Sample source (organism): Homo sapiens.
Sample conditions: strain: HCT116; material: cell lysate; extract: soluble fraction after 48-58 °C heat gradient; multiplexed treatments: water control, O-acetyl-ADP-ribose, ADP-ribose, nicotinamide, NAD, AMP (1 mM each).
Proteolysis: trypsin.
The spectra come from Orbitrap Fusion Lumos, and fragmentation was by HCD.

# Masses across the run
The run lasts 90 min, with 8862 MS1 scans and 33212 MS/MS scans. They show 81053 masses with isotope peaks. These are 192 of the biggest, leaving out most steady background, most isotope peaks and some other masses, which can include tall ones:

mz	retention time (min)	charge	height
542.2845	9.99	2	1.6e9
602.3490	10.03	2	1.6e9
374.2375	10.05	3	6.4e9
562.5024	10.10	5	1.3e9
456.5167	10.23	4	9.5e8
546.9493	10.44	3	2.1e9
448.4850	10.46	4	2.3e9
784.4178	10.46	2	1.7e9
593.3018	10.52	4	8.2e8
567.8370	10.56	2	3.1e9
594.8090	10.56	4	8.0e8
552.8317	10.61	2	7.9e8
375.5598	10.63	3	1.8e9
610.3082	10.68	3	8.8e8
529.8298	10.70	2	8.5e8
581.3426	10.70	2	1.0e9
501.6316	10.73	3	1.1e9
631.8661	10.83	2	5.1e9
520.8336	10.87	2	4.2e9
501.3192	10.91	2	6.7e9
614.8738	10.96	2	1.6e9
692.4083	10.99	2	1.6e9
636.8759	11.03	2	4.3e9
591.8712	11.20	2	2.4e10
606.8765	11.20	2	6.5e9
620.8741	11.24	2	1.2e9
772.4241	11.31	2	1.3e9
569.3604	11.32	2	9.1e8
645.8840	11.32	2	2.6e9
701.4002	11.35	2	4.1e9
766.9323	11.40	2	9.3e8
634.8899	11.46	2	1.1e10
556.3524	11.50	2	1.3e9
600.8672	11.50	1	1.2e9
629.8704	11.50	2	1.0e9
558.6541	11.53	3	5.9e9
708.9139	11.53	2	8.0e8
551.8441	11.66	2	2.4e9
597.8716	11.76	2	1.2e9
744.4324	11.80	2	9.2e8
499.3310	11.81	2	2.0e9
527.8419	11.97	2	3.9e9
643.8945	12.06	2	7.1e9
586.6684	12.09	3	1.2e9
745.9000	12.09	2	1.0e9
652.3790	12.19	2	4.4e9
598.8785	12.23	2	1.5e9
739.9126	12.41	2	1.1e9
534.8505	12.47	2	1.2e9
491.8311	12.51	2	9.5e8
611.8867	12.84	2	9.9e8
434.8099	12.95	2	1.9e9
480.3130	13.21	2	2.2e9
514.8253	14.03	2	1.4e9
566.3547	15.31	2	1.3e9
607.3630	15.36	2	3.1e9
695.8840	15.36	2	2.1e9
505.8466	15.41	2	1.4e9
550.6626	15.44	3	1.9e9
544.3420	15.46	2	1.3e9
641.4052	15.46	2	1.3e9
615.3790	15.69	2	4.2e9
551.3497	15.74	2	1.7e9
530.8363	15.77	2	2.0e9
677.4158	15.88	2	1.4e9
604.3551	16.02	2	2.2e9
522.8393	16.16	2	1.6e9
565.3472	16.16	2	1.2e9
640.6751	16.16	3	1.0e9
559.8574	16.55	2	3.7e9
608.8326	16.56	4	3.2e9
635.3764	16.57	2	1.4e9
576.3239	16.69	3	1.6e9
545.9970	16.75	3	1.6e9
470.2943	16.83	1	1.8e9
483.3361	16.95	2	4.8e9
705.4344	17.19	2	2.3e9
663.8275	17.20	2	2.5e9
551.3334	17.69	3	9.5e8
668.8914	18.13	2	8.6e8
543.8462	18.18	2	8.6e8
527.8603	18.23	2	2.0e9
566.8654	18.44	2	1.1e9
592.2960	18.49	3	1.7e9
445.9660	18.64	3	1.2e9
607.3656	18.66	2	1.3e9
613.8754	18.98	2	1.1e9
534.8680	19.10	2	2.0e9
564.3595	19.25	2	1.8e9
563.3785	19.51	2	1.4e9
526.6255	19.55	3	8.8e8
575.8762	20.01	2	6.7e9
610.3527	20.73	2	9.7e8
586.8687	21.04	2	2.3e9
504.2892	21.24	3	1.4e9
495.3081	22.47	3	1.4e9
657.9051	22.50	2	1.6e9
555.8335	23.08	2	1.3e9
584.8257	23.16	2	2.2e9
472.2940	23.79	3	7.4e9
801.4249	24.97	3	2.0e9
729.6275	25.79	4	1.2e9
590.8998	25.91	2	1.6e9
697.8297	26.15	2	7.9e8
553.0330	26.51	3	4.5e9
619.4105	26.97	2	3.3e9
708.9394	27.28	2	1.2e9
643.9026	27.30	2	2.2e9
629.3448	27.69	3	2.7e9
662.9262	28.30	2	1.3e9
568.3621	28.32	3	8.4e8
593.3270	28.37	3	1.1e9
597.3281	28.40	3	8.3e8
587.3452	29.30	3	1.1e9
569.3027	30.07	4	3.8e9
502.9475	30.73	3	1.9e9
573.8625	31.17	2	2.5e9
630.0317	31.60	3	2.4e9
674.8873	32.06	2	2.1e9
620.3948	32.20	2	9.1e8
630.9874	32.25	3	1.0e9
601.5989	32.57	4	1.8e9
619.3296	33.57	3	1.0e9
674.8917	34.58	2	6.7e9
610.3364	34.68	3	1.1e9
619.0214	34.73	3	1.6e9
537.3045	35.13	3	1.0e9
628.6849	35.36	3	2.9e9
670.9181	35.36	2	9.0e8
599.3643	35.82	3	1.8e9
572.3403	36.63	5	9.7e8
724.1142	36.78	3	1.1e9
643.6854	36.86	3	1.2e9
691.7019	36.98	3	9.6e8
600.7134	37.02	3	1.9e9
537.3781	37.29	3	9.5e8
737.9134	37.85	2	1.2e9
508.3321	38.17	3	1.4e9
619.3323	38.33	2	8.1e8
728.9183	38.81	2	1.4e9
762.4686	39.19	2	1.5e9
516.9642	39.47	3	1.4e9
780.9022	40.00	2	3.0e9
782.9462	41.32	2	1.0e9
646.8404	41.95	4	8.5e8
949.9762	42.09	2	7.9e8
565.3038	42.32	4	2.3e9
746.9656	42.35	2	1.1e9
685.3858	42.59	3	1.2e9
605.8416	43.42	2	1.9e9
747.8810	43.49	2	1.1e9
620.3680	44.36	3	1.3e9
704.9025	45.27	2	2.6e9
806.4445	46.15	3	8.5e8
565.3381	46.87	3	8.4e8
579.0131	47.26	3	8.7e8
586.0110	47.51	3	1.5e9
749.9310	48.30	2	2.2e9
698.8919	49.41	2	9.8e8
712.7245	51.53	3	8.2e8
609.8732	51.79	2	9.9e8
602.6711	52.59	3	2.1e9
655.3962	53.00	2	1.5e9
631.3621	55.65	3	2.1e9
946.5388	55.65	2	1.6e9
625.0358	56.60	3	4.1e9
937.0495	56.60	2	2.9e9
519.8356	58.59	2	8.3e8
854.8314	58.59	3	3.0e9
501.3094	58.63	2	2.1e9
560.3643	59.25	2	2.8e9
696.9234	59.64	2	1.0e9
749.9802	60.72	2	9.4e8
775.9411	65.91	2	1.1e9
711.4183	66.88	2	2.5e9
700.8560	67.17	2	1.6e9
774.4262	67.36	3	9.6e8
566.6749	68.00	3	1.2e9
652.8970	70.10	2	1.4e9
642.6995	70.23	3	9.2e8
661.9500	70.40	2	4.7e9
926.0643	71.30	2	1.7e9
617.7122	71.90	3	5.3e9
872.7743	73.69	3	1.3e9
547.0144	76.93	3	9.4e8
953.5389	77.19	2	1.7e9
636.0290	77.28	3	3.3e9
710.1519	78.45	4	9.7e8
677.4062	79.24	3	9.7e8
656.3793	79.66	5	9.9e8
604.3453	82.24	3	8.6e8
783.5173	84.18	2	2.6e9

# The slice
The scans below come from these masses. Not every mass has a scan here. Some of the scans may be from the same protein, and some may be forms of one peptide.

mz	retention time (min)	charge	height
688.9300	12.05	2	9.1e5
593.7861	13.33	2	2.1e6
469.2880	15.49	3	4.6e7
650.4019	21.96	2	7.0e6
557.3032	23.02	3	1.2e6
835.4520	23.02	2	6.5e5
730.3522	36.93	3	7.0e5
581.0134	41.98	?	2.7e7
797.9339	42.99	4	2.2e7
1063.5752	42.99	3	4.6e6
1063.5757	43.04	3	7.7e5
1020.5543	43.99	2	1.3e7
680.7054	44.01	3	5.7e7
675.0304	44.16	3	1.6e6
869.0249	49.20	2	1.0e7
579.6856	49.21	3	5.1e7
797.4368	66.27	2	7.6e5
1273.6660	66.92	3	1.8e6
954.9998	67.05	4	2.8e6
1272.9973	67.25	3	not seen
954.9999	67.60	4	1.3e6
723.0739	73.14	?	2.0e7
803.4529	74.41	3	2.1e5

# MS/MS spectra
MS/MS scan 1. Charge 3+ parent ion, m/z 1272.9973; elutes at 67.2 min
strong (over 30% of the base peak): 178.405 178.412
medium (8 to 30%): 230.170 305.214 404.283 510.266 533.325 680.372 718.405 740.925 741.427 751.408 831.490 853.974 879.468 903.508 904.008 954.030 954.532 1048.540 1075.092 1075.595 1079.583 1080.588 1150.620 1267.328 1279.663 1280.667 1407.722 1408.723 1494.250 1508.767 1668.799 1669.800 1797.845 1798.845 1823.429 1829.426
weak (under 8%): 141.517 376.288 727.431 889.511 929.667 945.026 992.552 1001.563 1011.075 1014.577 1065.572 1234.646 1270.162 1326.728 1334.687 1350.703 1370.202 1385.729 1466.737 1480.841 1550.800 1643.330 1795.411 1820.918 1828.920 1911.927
Fragment matches: 510.27 = y4 | 680.37 = y6 +GI | 751.41 = y7 +A | 879.47 = y8 +Q | 992.55 = y9 +I | 1079.58 = y10 +S | 1150.62 = y11 +A | 1279.66 = y12 +E | 1350.70 = y13 +A | 1407.72 = y14 +G | 1508.77 = y15 +T | 1668.80 = y16 +C[Carbamidomethyl] | 1797.85 = y17 +E | 404.28 = b1 +[TMTpro]-V | 533.33 = b2 +E | 718.41 = b4 +GQ | 831.49 = b5 +L | 1048.54 = b7 +GC[Carbamidomethyl] | 1480.84 = b8 +K[TMTpro] | 740.93 = b8²⁺ | 853.97 = b10²⁺ +PE | 903.51 = b11²⁺ +V | 954.03 = b12²⁺ +T | 1075.09 = b14²⁺ +IE | 945.03 = b12-H2O²⁺ | 1001.56 = b13-H2O²⁺ | 376.29 = a1 | 1267.33 = prec-NH3³⁺ | 305.21 = whole tag | 741.43 = b8²⁺ iso1 | 904.01 = b11²⁺ iso1 | 954.53 = b12²⁺ iso1 | 1075.60 = b14²⁺ iso1 | 1080.59 = y10 iso1 | 1280.67 = y12 iso1 | 1408.72 = y14 iso1 | 1669.80 = y16 iso1 | 1798.85 = y17 iso1
Call: [TMTpro]-VEGQLGC[Carbamidomethyl]K[TMTpro]PEVTIEC[Carbamidomethyl]TGAEASIQAGIYATR
Confidence in the match: 99%

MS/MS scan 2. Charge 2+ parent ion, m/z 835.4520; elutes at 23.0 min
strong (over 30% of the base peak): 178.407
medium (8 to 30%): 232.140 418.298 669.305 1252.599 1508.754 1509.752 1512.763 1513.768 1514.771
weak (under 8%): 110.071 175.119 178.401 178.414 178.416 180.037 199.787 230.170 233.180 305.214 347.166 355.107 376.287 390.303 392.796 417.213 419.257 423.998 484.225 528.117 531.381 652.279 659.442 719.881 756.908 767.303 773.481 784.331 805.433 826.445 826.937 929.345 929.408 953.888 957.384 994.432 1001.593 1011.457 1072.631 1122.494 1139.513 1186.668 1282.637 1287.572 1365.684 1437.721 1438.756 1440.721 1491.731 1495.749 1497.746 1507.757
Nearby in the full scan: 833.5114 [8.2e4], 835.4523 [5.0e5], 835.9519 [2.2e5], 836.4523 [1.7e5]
Fragment matches: 175.12 = y1 +R | 232.14 = y2 +G | 347.17 = y3 +D | 484.23 = y4 +H | 669.31 = y6 +AN | 784.33 = y7 +D | 1011.46 = y9 +NL | 1139.51 = y10 +Q | 1252.60 = y11 +I | 418.30 = b1 +[TMTpro]-L | 531.38 = b2 +I | 659.44 = b3 +Q | 773.48 = b4 +N | 1001.59 = b6 +LD | 1072.63 = b7 +A | 1186.67 = b8 +N | 1438.76 = b10 +HD | 719.88 = b10²⁺ | 652.28 = y6-NH3 | 767.30 = y7-NH3 | 994.43 = y9-NH3 | 1122.49 = y10-NH3 | 390.30 = a1 | 826.45 = prec-H2O²⁺ | 826.94 = prec-NH3²⁺ | 110.07 = imm H | 305.21 = whole tag
Call: [TMTpro]-LIQNLDANHDGR
Confidence in the match: 99%

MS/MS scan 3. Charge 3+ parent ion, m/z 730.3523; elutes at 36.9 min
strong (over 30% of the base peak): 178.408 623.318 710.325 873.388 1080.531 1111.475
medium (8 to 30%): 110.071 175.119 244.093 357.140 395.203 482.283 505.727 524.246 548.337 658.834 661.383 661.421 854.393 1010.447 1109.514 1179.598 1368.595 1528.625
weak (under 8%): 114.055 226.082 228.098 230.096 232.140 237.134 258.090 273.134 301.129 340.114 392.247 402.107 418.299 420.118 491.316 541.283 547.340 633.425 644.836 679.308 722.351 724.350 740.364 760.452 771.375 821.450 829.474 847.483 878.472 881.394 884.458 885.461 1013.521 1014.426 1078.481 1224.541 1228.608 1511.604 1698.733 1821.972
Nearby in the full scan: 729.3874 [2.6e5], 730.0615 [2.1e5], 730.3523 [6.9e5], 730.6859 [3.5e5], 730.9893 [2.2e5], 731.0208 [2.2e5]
Fragment matches: 175.12 = y1 +R | 232.14 = y2 +G | 395.20 = y3 +Y | 524.25 = y4 +E | 710.33 = y5 +W | 873.39 = y6 +Y | 1010.45 = y7 +H | 505.73 = y7²⁺ | 1109.51 = y8 +V | 1224.54 = y9 +D | 1368.60 = y11 +GS | 1528.63 = y12 +C[Carbamidomethyl] | 1698.73 = y14 +GI | 392.25 = b1 +[TMTpro]-S | 491.32 = b2 +V | 548.34 = b3 +G | 661.42 = b4 +I | 821.45 = b5 +C[Carbamidomethyl] | 878.47 = b6 +G | 1080.53 = b8 +SD | 1179.60 = b9 +V | 658.83 = b10²⁺ +H | 740.36 = b11²⁺ +Y | 1511.60 = y12-NH3 | 633.43 = a4 | 724.35 = prec-H2O³⁺ | 237.13 = VH internal | 273.13 = HY-CO internal | 301.13 = HY internal | 420.12 = C[Carbamidomethyl]GSD internal | 110.07 = imm H
Call: [TMTpro]-SVGIC[Carbamidomethyl]GSDVHYWEYGR
Confidence in the match: 99%

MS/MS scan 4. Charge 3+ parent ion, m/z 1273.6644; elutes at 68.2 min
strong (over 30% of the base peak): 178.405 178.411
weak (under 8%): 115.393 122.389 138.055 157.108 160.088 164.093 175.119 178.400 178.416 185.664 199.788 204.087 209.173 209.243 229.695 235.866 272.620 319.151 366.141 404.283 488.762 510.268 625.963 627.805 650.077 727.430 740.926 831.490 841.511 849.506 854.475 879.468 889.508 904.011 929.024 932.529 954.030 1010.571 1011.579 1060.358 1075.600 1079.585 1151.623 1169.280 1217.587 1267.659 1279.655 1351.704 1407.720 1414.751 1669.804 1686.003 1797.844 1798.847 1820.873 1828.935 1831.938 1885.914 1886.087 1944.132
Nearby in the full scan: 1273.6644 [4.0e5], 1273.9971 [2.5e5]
Fragment matches: 175.12 = y1 +R | 510.27 = y4 +YAT | 879.47 = y8 | 1079.59 = y10 +SI | 1279.66 = y12 +EA | 1407.72 = y14 +GA | 1797.84 = y17 +EC[Carbamidomethyl]T | 404.28 = b1 +[TMTpro]-V | 831.49 = b5 | 740.93 = b8²⁺ +GC[Carbamidomethyl]K[TMTpro] | 954.03 = b12²⁺ | 1010.57 = b13²⁺ +I | 157.11 = y1-H2O | 1798.85 = y17 iso1
Call: [TMTpro]-VEGQLGC[Carbamidomethyl]K[TMTpro]PEVTIEC[Carbamidomethyl]TGAEASIQAGIYATR at M+2
Confidence in the match: 90%

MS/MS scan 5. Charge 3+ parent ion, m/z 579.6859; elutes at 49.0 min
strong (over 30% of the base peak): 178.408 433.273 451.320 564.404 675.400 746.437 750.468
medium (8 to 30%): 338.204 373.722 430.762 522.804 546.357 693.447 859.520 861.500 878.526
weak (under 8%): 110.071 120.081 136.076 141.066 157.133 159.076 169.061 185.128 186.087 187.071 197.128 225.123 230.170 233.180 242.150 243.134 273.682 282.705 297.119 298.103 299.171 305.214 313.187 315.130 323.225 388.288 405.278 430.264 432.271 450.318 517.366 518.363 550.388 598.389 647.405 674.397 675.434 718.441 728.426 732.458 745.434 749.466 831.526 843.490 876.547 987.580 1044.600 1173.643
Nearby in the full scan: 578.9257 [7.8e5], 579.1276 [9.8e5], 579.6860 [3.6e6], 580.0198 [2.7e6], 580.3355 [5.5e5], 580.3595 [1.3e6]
Fragment matches: 451.32 = y1 +K[TMTpro] | 564.40 = y2 +L | 282.71 = y2²⁺ | 693.45 = y3 +E | 750.47 = y4 +G | 878.53 = y5 +Q | 433.27 = b1 +[TMTpro]-Q | 546.36 = b2 +I | 675.40 = b3 +E | 746.44 = b4 +A | 859.52 = b5 +L | 987.58 = b6 +Q | 1044.60 = b7 +G | 1173.64 = b8 +E | 675.43 = y3-H2O | 732.46 = y4-H2O | 861.50 = y5-NH3 | 430.76 = y5-H2O²⁺ | 728.43 = b4-H2O | 405.28 = a1 | 518.36 = a2 | 647.41 = a3 | 718.44 = a4 | 831.53 = a5 | 157.13 = AL-CO internal | 159.08 = GE-CO internal | 169.06 = GE-H2O internal | 185.13 = AL internal | 186.09 = QG internal | 187.07 = GE internal | 225.12 = IE-H2O internal | 242.15 = LQ internal | 243.13 = IE internal | 297.12 = QGE-H2O internal | 299.17 = LQG internal | 313.19 = ALQ internal | 315.13 = QGE internal | 305.21 = whole tag
Call: [TMTpro]-QIEALQGELK[TMTpro]
Confidence in the match: 99%

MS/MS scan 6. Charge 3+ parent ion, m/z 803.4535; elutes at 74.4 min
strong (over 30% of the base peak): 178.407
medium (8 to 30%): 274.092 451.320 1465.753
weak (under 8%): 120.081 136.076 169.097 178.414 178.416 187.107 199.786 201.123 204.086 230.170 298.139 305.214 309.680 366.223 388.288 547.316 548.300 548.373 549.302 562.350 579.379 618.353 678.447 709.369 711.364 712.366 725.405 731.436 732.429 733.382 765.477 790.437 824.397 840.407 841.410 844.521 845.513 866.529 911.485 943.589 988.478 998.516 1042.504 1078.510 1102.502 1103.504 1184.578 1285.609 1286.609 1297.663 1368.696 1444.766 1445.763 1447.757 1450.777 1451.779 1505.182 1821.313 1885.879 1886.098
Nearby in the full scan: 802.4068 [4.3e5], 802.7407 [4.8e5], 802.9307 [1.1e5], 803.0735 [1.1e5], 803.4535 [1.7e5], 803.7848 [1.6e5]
Fragment matches: 725.41 = y7 | 911.49 = y8 +W | 998.52 = y9 +S | 1184.58 = y11 +GE | 1297.66 = y12 +L | 1368.70 = y13 +A | 1465.75 = y14 +P | 733.38 = y14²⁺ | 547.32 = b2 +[TMTpro]-NQ | 618.35 = b3 +A | 731.44 = b4 +L | 844.52 = b5 +L | 943.59 = b6 +V | 305.21 = whole tag
Call: [TMTpro]-NQALLVPALGESWGHAATIR
Confidence in the match: 99%

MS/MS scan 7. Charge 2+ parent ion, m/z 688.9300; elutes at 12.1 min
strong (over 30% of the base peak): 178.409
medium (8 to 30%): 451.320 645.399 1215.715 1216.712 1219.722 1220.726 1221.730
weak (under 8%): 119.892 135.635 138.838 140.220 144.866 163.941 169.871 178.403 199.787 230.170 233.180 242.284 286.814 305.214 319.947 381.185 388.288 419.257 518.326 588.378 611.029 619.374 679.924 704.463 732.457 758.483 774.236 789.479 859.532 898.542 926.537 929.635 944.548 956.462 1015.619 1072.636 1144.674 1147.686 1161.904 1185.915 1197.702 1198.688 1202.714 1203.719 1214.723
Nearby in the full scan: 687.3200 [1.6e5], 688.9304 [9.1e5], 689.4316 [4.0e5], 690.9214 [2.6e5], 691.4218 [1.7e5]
Fragment matches: 451.32 = y1 +K[TMTpro] | 588.38 = y2 +H | 645.40 = y3 +G | 758.48 = y4 +L | 859.53 = y5 +T | 1015.62 = y7 +GV | 419.26 = b2 +[TMTpro]-GG | 518.33 = b3 +V | 619.37 = b4 +T | 732.46 = b5 +L | 789.48 = b6 +G | 926.54 = b7 +H | 704.46 = a5 | 898.54 = a7 | 679.92 = prec-H2O²⁺ | 305.21 = whole tag
Call: [TMTpro]-GGVTLGHK[TMTpro]
Confidence in the match: 99%

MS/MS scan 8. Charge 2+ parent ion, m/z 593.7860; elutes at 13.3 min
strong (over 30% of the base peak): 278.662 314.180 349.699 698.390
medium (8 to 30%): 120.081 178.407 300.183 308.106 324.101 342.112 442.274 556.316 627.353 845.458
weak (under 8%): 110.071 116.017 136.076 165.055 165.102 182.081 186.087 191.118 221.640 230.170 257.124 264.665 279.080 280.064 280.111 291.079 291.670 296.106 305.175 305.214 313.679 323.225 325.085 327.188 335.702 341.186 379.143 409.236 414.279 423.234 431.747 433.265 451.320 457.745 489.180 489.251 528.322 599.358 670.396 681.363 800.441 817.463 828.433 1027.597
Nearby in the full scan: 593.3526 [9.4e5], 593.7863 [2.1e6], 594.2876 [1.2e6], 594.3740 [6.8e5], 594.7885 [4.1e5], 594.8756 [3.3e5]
Fragment matches: 182.08 = y1 +Y | 342.11 = y2 +C[Carbamidomethyl] | 489.18 = y3 +F | 442.27 = b1 +[TMTpro]-H | 556.32 = b2 +N | 627.35 = b3 +A | 698.39 = b4 +A | 349.70 = b4²⁺ | 845.46 = b5 +F | 423.23 = b5²⁺ | 324.10 = y2-H2O | 681.36 = b4-NH3 | 341.19 = b4-NH3²⁺ | 828.43 = b5-NH3 | 414.28 = a1 | 528.32 = a2 | 599.36 = a3 | 670.40 = a4 | 817.46 = a5 | 186.09 = NA internal | 257.12 = NAA internal | 280.11 = FC[Carbamidomethyl]-CO internal | 308.11 = FC[Carbamidomethyl] internal | 379.14 = AFC[Carbamidomethyl] internal | 110.07 = imm H | 120.08 = imm F | 136.08 = imm Y | 305.21 = whole tag
Call: [TMTpro]-HNAAFC[Carbamidomethyl]Y
Confidence in the match: 99%

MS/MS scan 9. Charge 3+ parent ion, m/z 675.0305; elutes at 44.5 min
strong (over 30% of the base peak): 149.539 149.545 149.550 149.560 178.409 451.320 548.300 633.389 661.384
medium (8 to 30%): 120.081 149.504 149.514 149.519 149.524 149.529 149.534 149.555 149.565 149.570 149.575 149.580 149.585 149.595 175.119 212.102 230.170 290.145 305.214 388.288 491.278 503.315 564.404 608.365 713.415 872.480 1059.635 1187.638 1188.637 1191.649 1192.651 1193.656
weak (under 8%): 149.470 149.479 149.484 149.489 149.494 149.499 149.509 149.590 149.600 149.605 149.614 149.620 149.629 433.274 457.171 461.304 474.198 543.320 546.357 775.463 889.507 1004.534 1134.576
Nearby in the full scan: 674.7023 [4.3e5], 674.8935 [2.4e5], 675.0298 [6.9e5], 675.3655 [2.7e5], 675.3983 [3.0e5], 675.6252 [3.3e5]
Fragment matches: 451.32 = y1 +K[TMTpro] | 564.40 = y2 +I | 775.46 = y4 +N[Ammonia-loss]N | 889.51 = y5 +N | 1004.53 = y6 +D | 491.28 = b2 +[TMTpro]-GE | 548.30 = b3 +G | 661.38 = b4 +L | 872.48 = b6 +PN | 1134.58 = b8 +FD | 633.39 = a4 | 474.20 = PNFD internal | 120.08 = imm F | 305.21 = whole tag
Call: [TMTpro]-GEGLPNFDNN[Ammonia-loss]NIK[TMTpro]
Confidence in the match: 25%
Runners-up: [TMTpro]-GEGLPNFDNNN[Ammonia-loss]IK[TMTpro] (confidence 25%); [TMTpro]-GEGLPNFDN[Ammonia-loss]NNIK[TMTpro] (confidence 25%)
Positional isomers that this scan does not fully resolve.

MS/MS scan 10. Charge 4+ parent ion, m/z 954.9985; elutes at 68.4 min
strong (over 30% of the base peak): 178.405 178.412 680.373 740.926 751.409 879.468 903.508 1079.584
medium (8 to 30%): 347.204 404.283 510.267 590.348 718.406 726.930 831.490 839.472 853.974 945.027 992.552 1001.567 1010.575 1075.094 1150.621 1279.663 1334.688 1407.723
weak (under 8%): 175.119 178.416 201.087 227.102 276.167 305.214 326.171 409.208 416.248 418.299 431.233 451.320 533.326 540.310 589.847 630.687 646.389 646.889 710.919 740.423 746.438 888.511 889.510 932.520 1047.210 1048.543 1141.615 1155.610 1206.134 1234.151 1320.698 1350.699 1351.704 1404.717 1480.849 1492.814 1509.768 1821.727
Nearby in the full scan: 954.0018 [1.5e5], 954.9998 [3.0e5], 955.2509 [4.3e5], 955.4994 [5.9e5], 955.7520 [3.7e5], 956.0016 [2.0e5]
The same neutral mass as scan 1, in a different charge state. The peaks in common include scan 1's y7, y8, y9, y10, y11, y12, y13 and y14.
Fragment matches: 175.12 = y1 +R | 276.17 = y2 +T | 347.20 = y3 +A | 510.27 = y4 +Y | 680.37 = y6 +GI | 751.41 = y7 +A | 879.47 = y8 +Q | 992.55 = y9 +I | 1079.58 = y10 +S | 1150.62 = y11 +A | 1279.66 = y12 +E | 1350.70 = y13 +A | 1407.72 = y14 +G | 404.28 = b1 +[TMTpro]-V | 533.33 = b2 +E | 590.35 = b3 +G | 718.41 = b4 +Q | 831.49 = b5 +L | 888.51 = b6 +G | 1048.54 = b7 +C[Carbamidomethyl] | 1480.85 = b8 +K[TMTpro] | 740.93 = b8²⁺ | 853.97 = b10²⁺ +PE | 903.51 = b11²⁺ +V | 1010.58 = b13²⁺ +TI | 1075.09 = b14²⁺ +E | 1234.15 = b17²⁺ +C[Carbamidomethyl]TG | 431.23 = y8-H2O²⁺ | 945.03 = b12-H2O²⁺ | 1001.57 = b13-H2O²⁺ | 1404.72 = b21-NH3²⁺ | 201.09 = AE internal | 227.10 = PE internal | 326.17 = PEV internal | 305.21 = whole tag | 1351.70 = y13 iso1
Call: [TMTpro]-VEGQLGC[Carbamidomethyl]K[TMTpro]PEVTIEC[Carbamidomethyl]TGAEASIQAGIYATR
Confidence in the match: 99%

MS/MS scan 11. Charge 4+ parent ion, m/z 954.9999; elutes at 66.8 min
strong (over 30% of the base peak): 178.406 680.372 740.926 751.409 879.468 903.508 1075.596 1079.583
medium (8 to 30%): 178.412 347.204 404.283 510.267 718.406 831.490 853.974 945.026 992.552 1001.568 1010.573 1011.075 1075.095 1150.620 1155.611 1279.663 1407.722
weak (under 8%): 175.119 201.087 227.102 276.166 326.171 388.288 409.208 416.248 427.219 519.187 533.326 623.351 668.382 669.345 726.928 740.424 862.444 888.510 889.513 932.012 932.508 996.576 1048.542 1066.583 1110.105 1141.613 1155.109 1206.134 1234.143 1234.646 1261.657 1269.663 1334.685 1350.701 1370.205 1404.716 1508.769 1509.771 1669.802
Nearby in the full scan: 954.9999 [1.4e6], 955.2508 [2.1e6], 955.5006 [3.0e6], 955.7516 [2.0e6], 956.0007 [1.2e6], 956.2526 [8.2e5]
Same neutral mass as scan 1, at another charge and at about the same time. The peaks in common include that scan's y8, y9, y10, y11, y12, y13, y14 and y15.
Fragment matches: 175.12 = y1 +R | 276.17 = y2 +T | 347.20 = y3 +A | 510.27 = y4 +Y | 623.35 = y5 +I | 680.37 = y6 +G | 751.41 = y7 +A | 879.47 = y8 +Q | 992.55 = y9 +I | 1079.58 = y10 +S | 1150.62 = y11 +A | 1279.66 = y12 +E | 1350.70 = y13 +A | 1407.72 = y14 +G | 1508.77 = y15 +T | 404.28 = b1 +[TMTpro]-V | 533.33 = b2 +E | 718.41 = b4 +GQ | 831.49 = b5 +L | 888.51 = b6 +G | 1048.54 = b7 +C[Carbamidomethyl] | 740.93 = b8²⁺ +K[TMTpro] | 853.97 = b10²⁺ +PE | 903.51 = b11²⁺ +V | 1010.57 = b13²⁺ +TI | 1075.10 = b14²⁺ +E | 1155.11 = b15²⁺ +C[Carbamidomethyl] | 1234.14 = b17²⁺ +TG | 1269.66 = b18²⁺ +A | 862.44 = y8-NH3 | 1261.66 = y12-H2O | 945.03 = b12-H2O²⁺ | 1001.57 = b13-H2O²⁺ | 1066.58 = b14-NH3²⁺ | 1404.72 = b21-NH3²⁺ | 201.09 = AE internal | 227.10 = PE internal | 326.17 = PEV internal | 427.22 = PEVT internal | 669.35 = PEVTIE internal | 1011.08 = b13²⁺ iso1 | 1075.60 = b14²⁺ iso1 | 1155.61 = b15²⁺ iso1 | 1234.65 = b17²⁺ iso1 | 1509.77 = y15 iso1
Call: [TMTpro]-VEGQLGC[Carbamidomethyl]K[TMTpro]PEVTIEC[Carbamidomethyl]TGAEASIQAGIYATR
Confidence in the match: 99%

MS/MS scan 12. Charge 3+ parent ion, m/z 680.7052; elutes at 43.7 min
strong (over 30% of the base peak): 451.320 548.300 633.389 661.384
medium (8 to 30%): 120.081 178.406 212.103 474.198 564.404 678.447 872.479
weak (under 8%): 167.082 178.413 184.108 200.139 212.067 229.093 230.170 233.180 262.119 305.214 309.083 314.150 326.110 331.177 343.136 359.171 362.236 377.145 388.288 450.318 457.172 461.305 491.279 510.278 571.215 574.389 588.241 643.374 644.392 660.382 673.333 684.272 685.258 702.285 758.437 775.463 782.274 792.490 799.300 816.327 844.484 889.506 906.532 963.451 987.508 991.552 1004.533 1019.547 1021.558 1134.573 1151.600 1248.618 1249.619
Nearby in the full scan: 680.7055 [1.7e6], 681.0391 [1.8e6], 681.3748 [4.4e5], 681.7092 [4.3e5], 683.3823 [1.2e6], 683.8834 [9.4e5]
Fragment matches: 451.32 = y1 +K[TMTpro] | 564.40 = y2 +I | 678.45 = y3 +N | 792.49 = y4 +N | 906.53 = y5 +N | 1021.56 = y6 +D | 362.24 = b1 +[TMTpro]-G | 491.28 = b2 +E | 548.30 = b3 +G | 661.38 = b4 +L | 758.44 = b5 +P | 872.48 = b6 +N | 1019.55 = b7 +F | 1134.57 = b8 +D | 1248.62 = b9 +N | 775.46 = y4-NH3 | 889.51 = y5-NH3 | 1004.53 = y6-NH3 | 1151.60 = y7-NH3 | 643.37 = b4-H2O | 633.39 = a4 | 844.48 = a6 | 991.55 = a7 | 184.11 = PN-CO internal | 212.10 = PN internal | 229.09 = NN internal | 262.12 = NF internal | 343.14 = NNN internal | 359.17 = PNF internal | 377.15 = NFD internal | 474.20 = PNFD internal | 588.24 = PNFDN internal | 702.29 = PNFDNN internal | 120.08 = imm F | 305.21 = whole tag | 1249.62 = b9 iso1
Call: [TMTpro]-GEGLPNFDNNNIK[TMTpro]
Confidence in the match: 99%

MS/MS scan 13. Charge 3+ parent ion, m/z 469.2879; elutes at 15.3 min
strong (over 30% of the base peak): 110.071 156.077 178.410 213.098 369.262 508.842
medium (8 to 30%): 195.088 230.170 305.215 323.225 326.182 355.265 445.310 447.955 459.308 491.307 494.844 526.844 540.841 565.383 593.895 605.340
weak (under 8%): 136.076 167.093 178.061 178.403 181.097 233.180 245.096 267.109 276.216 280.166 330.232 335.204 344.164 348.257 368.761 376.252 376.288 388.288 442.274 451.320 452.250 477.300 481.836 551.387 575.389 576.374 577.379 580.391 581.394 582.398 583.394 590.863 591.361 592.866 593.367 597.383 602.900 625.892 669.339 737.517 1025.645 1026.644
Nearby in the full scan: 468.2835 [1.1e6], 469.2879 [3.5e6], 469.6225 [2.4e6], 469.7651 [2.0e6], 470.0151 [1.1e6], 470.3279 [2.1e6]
Fragment matches: 156.08 = y1 +H | 213.10 = y2 +G | 326.18 = y3 +L | 669.34 = y6 +PM[Oxidation]V | 737.52 = b1 +[TMTpro]-K[TMTpro] | 369.26 = b1²⁺ | 491.31 = b3²⁺ +PM[Oxidation] | 540.84 = b4²⁺ +V | 597.38 = b5²⁺ +L | 625.89 = b6²⁺ +G | 195.09 = y2-H2O | 605.34 = y6-CH4SO | 447.96 = prec-CH4SO³⁺ | 245.10 = PM[Oxidation] internal | 344.16 = PM[Oxidation]V internal | 110.07 = imm H | 305.22 = whole tag
Call: [TMTpro]-K[TMTpro]PM[Oxidation]VLGH
Confidence in the match: 95%

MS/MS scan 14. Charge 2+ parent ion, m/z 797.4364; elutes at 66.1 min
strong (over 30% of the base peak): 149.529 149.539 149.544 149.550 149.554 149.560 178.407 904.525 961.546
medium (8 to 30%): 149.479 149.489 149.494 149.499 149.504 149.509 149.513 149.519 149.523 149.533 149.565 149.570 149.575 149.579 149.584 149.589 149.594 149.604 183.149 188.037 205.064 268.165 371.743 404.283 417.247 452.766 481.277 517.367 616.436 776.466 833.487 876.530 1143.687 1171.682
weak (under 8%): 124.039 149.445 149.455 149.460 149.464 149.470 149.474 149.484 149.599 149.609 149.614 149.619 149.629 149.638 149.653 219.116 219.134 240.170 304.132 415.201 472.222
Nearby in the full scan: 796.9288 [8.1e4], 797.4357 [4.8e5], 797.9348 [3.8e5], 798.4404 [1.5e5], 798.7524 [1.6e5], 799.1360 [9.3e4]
Fragment matches: 219.13 = y2 +VT | 404.28 = b1 +[TMTpro]-V | 517.37 = b2 +L | 616.44 = b3 +V | 776.47 = b4 +C[Carbamidomethyl] | 833.49 = b5 +G | 904.53 = b6 +A | 961.55 = b7 +G | 1171.68 = b9 +PI | 876.53 = a6 | 1143.69 = a9 | 268.17 = GPI internal | 304.13 = GM[Oxidation]V internal | 415.20 = PIGM[Oxidation] internal
Call: [TMTpro]-VLVC[Carbamidomethyl]GAGPIGM[Oxidation]VT
Confidence in the match: 99%

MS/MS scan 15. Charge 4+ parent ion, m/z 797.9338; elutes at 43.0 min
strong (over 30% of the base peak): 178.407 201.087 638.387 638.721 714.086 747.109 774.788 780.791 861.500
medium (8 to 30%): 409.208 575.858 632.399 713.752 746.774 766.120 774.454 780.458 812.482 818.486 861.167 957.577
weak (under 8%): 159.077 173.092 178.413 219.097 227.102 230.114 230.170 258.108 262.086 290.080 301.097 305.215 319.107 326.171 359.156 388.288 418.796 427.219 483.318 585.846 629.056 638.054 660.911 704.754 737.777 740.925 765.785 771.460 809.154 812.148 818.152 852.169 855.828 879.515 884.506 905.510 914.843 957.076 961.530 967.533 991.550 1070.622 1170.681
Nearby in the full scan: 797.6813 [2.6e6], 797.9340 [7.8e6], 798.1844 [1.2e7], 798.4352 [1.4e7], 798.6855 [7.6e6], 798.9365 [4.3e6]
Fragment matches: 219.10 = y2 +EA | 418.80 = b2²⁺ +[TMTpro]-K[TMTpro]V | 483.32 = b3²⁺ +E | 575.86 = b5²⁺ +GQ | 632.40 = b6²⁺ +L | 660.91 = b7²⁺ +G | 740.93 = b8²⁺ +C[Carbamidomethyl] | 957.08 = b9²⁺ +K[TMTpro] | 638.39 = b9³⁺ | 713.75 = b11³⁺ +PE | 746.77 = b12³⁺ +V | 780.46 = b13³⁺ +T | 818.15 = b14³⁺ +I | 861.17 = b15³⁺ +E | 201.09 = y2-H2O | 230.11 = TGA internal | 258.11 = GAE internal | 301.10 = C[Carbamidomethyl]TG-H2O internal | 319.11 = C[Carbamidomethyl]TG internal | 326.17 = PEV internal | 359.16 = TGAE internal | 427.22 = PEVT internal | 305.22 = whole tag | 638.72 = b9³⁺ iso1 | 714.09 = b11³⁺ iso1 | 747.11 = b12³⁺ iso1 | 780.79 = b13³⁺ iso1 | 818.49 = b14³⁺ iso1 | 957.58 = b9²⁺ iso1
Call: [TMTpro]-K[TMTpro]VEGQLGC[Carbamidomethyl]K[TMTpro]PEVTIEC[Carbamidomethyl]TGAEA
Confidence in the match: 99%

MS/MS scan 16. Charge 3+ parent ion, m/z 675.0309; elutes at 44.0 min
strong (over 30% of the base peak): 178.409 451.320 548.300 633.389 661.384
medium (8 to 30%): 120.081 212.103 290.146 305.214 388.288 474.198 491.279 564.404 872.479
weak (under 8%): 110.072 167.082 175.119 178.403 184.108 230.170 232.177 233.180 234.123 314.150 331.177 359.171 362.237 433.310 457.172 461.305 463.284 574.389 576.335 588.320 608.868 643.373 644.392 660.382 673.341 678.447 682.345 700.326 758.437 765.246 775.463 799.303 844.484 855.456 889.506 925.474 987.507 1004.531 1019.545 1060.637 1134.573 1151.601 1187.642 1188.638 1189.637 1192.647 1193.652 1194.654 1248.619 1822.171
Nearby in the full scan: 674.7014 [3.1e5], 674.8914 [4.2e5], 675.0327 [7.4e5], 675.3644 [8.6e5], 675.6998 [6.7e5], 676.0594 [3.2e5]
Fragment matches: 451.32 = y1 +K[TMTpro] | 564.40 = y2 +I | 678.45 = y3 +N | 775.46 = y4 +N[Ammonia-loss] | 889.51 = y5 +N | 1004.53 = y6 +D | 1151.60 = y7 +F | 362.24 = b1 +[TMTpro]-G | 491.28 = b2 +E | 548.30 = b3 +G | 661.38 = b4 +L | 758.44 = b5 +P | 872.48 = b6 +N | 1019.55 = b7 +F | 1134.57 = b8 +D | 1248.62 = b9 +N | 433.31 = y1-H2O | 987.51 = y6-NH3 | 673.34 = y9-NH3²⁺ | 643.37 = b4-H2O | 855.46 = b6-NH3 | 463.28 = a2 | 633.39 = a4 | 844.48 = a6 | 184.11 = PN-CO internal | 212.10 = PN internal | 359.17 = PNF internal | 474.20 = PNFD internal | 120.08 = imm F | 305.21 = whole tag
Call: [TMTpro]-GEGLPNFDNN[Ammonia-loss]NIK[TMTpro]
Confidence in the match: 40%
Runners-up: [TMTpro]-GEGLPNFDNNN[Ammonia-loss]IK[TMTpro] (confidence 20%); [TMTpro]-GEGLPNFDN[Ammonia-loss]NNIK[TMTpro] (confidence 15%)
Positional isomers that this scan does not fully resolve.

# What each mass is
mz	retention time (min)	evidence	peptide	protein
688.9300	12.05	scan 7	[TMTpro]-GGVTLGHK[TMTpro]	SORD
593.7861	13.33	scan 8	[TMTpro]-HNAAFC[Carbamidomethyl]Y	SORD
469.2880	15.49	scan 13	[TMTpro]-K[TMTpro]PM[Oxidation]VLGH	SORD
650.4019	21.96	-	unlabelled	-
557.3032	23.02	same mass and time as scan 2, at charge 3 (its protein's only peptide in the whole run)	[TMTpro]-LIQNLDANHDGR	S100A16 (rests on one peptide)
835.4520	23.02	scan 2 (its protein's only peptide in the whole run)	[TMTpro]-LIQNLDANHDGR	S100A16 (rests on one peptide)
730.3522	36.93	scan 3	[TMTpro]-SVGIC[Carbamidomethyl]GSDVHYWEYGR	SORD
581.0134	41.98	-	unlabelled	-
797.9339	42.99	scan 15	[TMTpro]-K[TMTpro]VEGQLGC[Carbamidomethyl]K[TMTpro]PEVTIEC[Carbamidomethyl]TGAEA	SORD
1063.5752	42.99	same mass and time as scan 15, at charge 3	[TMTpro]-K[TMTpro]VEGQLGC[Carbamidomethyl]K[TMTpro]PEVTIEC[Carbamidomethyl]TGAEA	SORD
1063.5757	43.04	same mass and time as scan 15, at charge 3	[TMTpro]-K[TMTpro]VEGQLGC[Carbamidomethyl]K[TMTpro]PEVTIEC[Carbamidomethyl]TGAEA	SORD
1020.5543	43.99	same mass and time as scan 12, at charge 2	[TMTpro]-GEGLPNFDNNNIK[TMTpro]	DNAJB11
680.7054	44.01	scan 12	[TMTpro]-GEGLPNFDNNNIK[TMTpro]	DNAJB11
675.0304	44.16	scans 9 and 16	[TMTpro]-GEGLPNFDNN[Ammonia-loss]NIK[TMTpro] (only a guess)	DNAJB11, if the peptide is right
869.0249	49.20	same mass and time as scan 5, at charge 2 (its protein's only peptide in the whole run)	[TMTpro]-QIEALQGELK[TMTpro]	EEA1 (rests on one peptide)
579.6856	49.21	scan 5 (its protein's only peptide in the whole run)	[TMTpro]-QIEALQGELK[TMTpro]	EEA1 (rests on one peptide)
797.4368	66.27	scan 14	[TMTpro]-VLVC[Carbamidomethyl]GAGPIGM[Oxidation]VT	SORD
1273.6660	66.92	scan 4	[TMTpro]-VEGQLGC[Carbamidomethyl]K[TMTpro]PEVTIEC[Carbamidomethyl]TGAEASIQAGIYATR at M+2	SORD
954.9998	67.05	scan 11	[TMTpro]-VEGQLGC[Carbamidomethyl]K[TMTpro]PEVTIEC[Carbamidomethyl]TGAEASIQAGIYATR	SORD
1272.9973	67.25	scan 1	[TMTpro]-VEGQLGC[Carbamidomethyl]K[TMTpro]PEVTIEC[Carbamidomethyl]TGAEASIQAGIYATR	SORD
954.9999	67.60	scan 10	[TMTpro]-VEGQLGC[Carbamidomethyl]K[TMTpro]PEVTIEC[Carbamidomethyl]TGAEASIQAGIYATR	SORD
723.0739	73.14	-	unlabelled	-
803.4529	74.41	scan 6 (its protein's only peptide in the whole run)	[TMTpro]-NQALLVPALGESWGHAATIR	RAD51C (rests on one peptide)

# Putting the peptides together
- Scans 1, 3, 4, 7, 8, 10, 11, 13, 14 and 15: 7 peptides of Sorbitol dehydrogenase (SORD, Q00796). These scans cover residues 41-56, 64-70, 135-141, 168-188 and 235-265 of its 357 residues.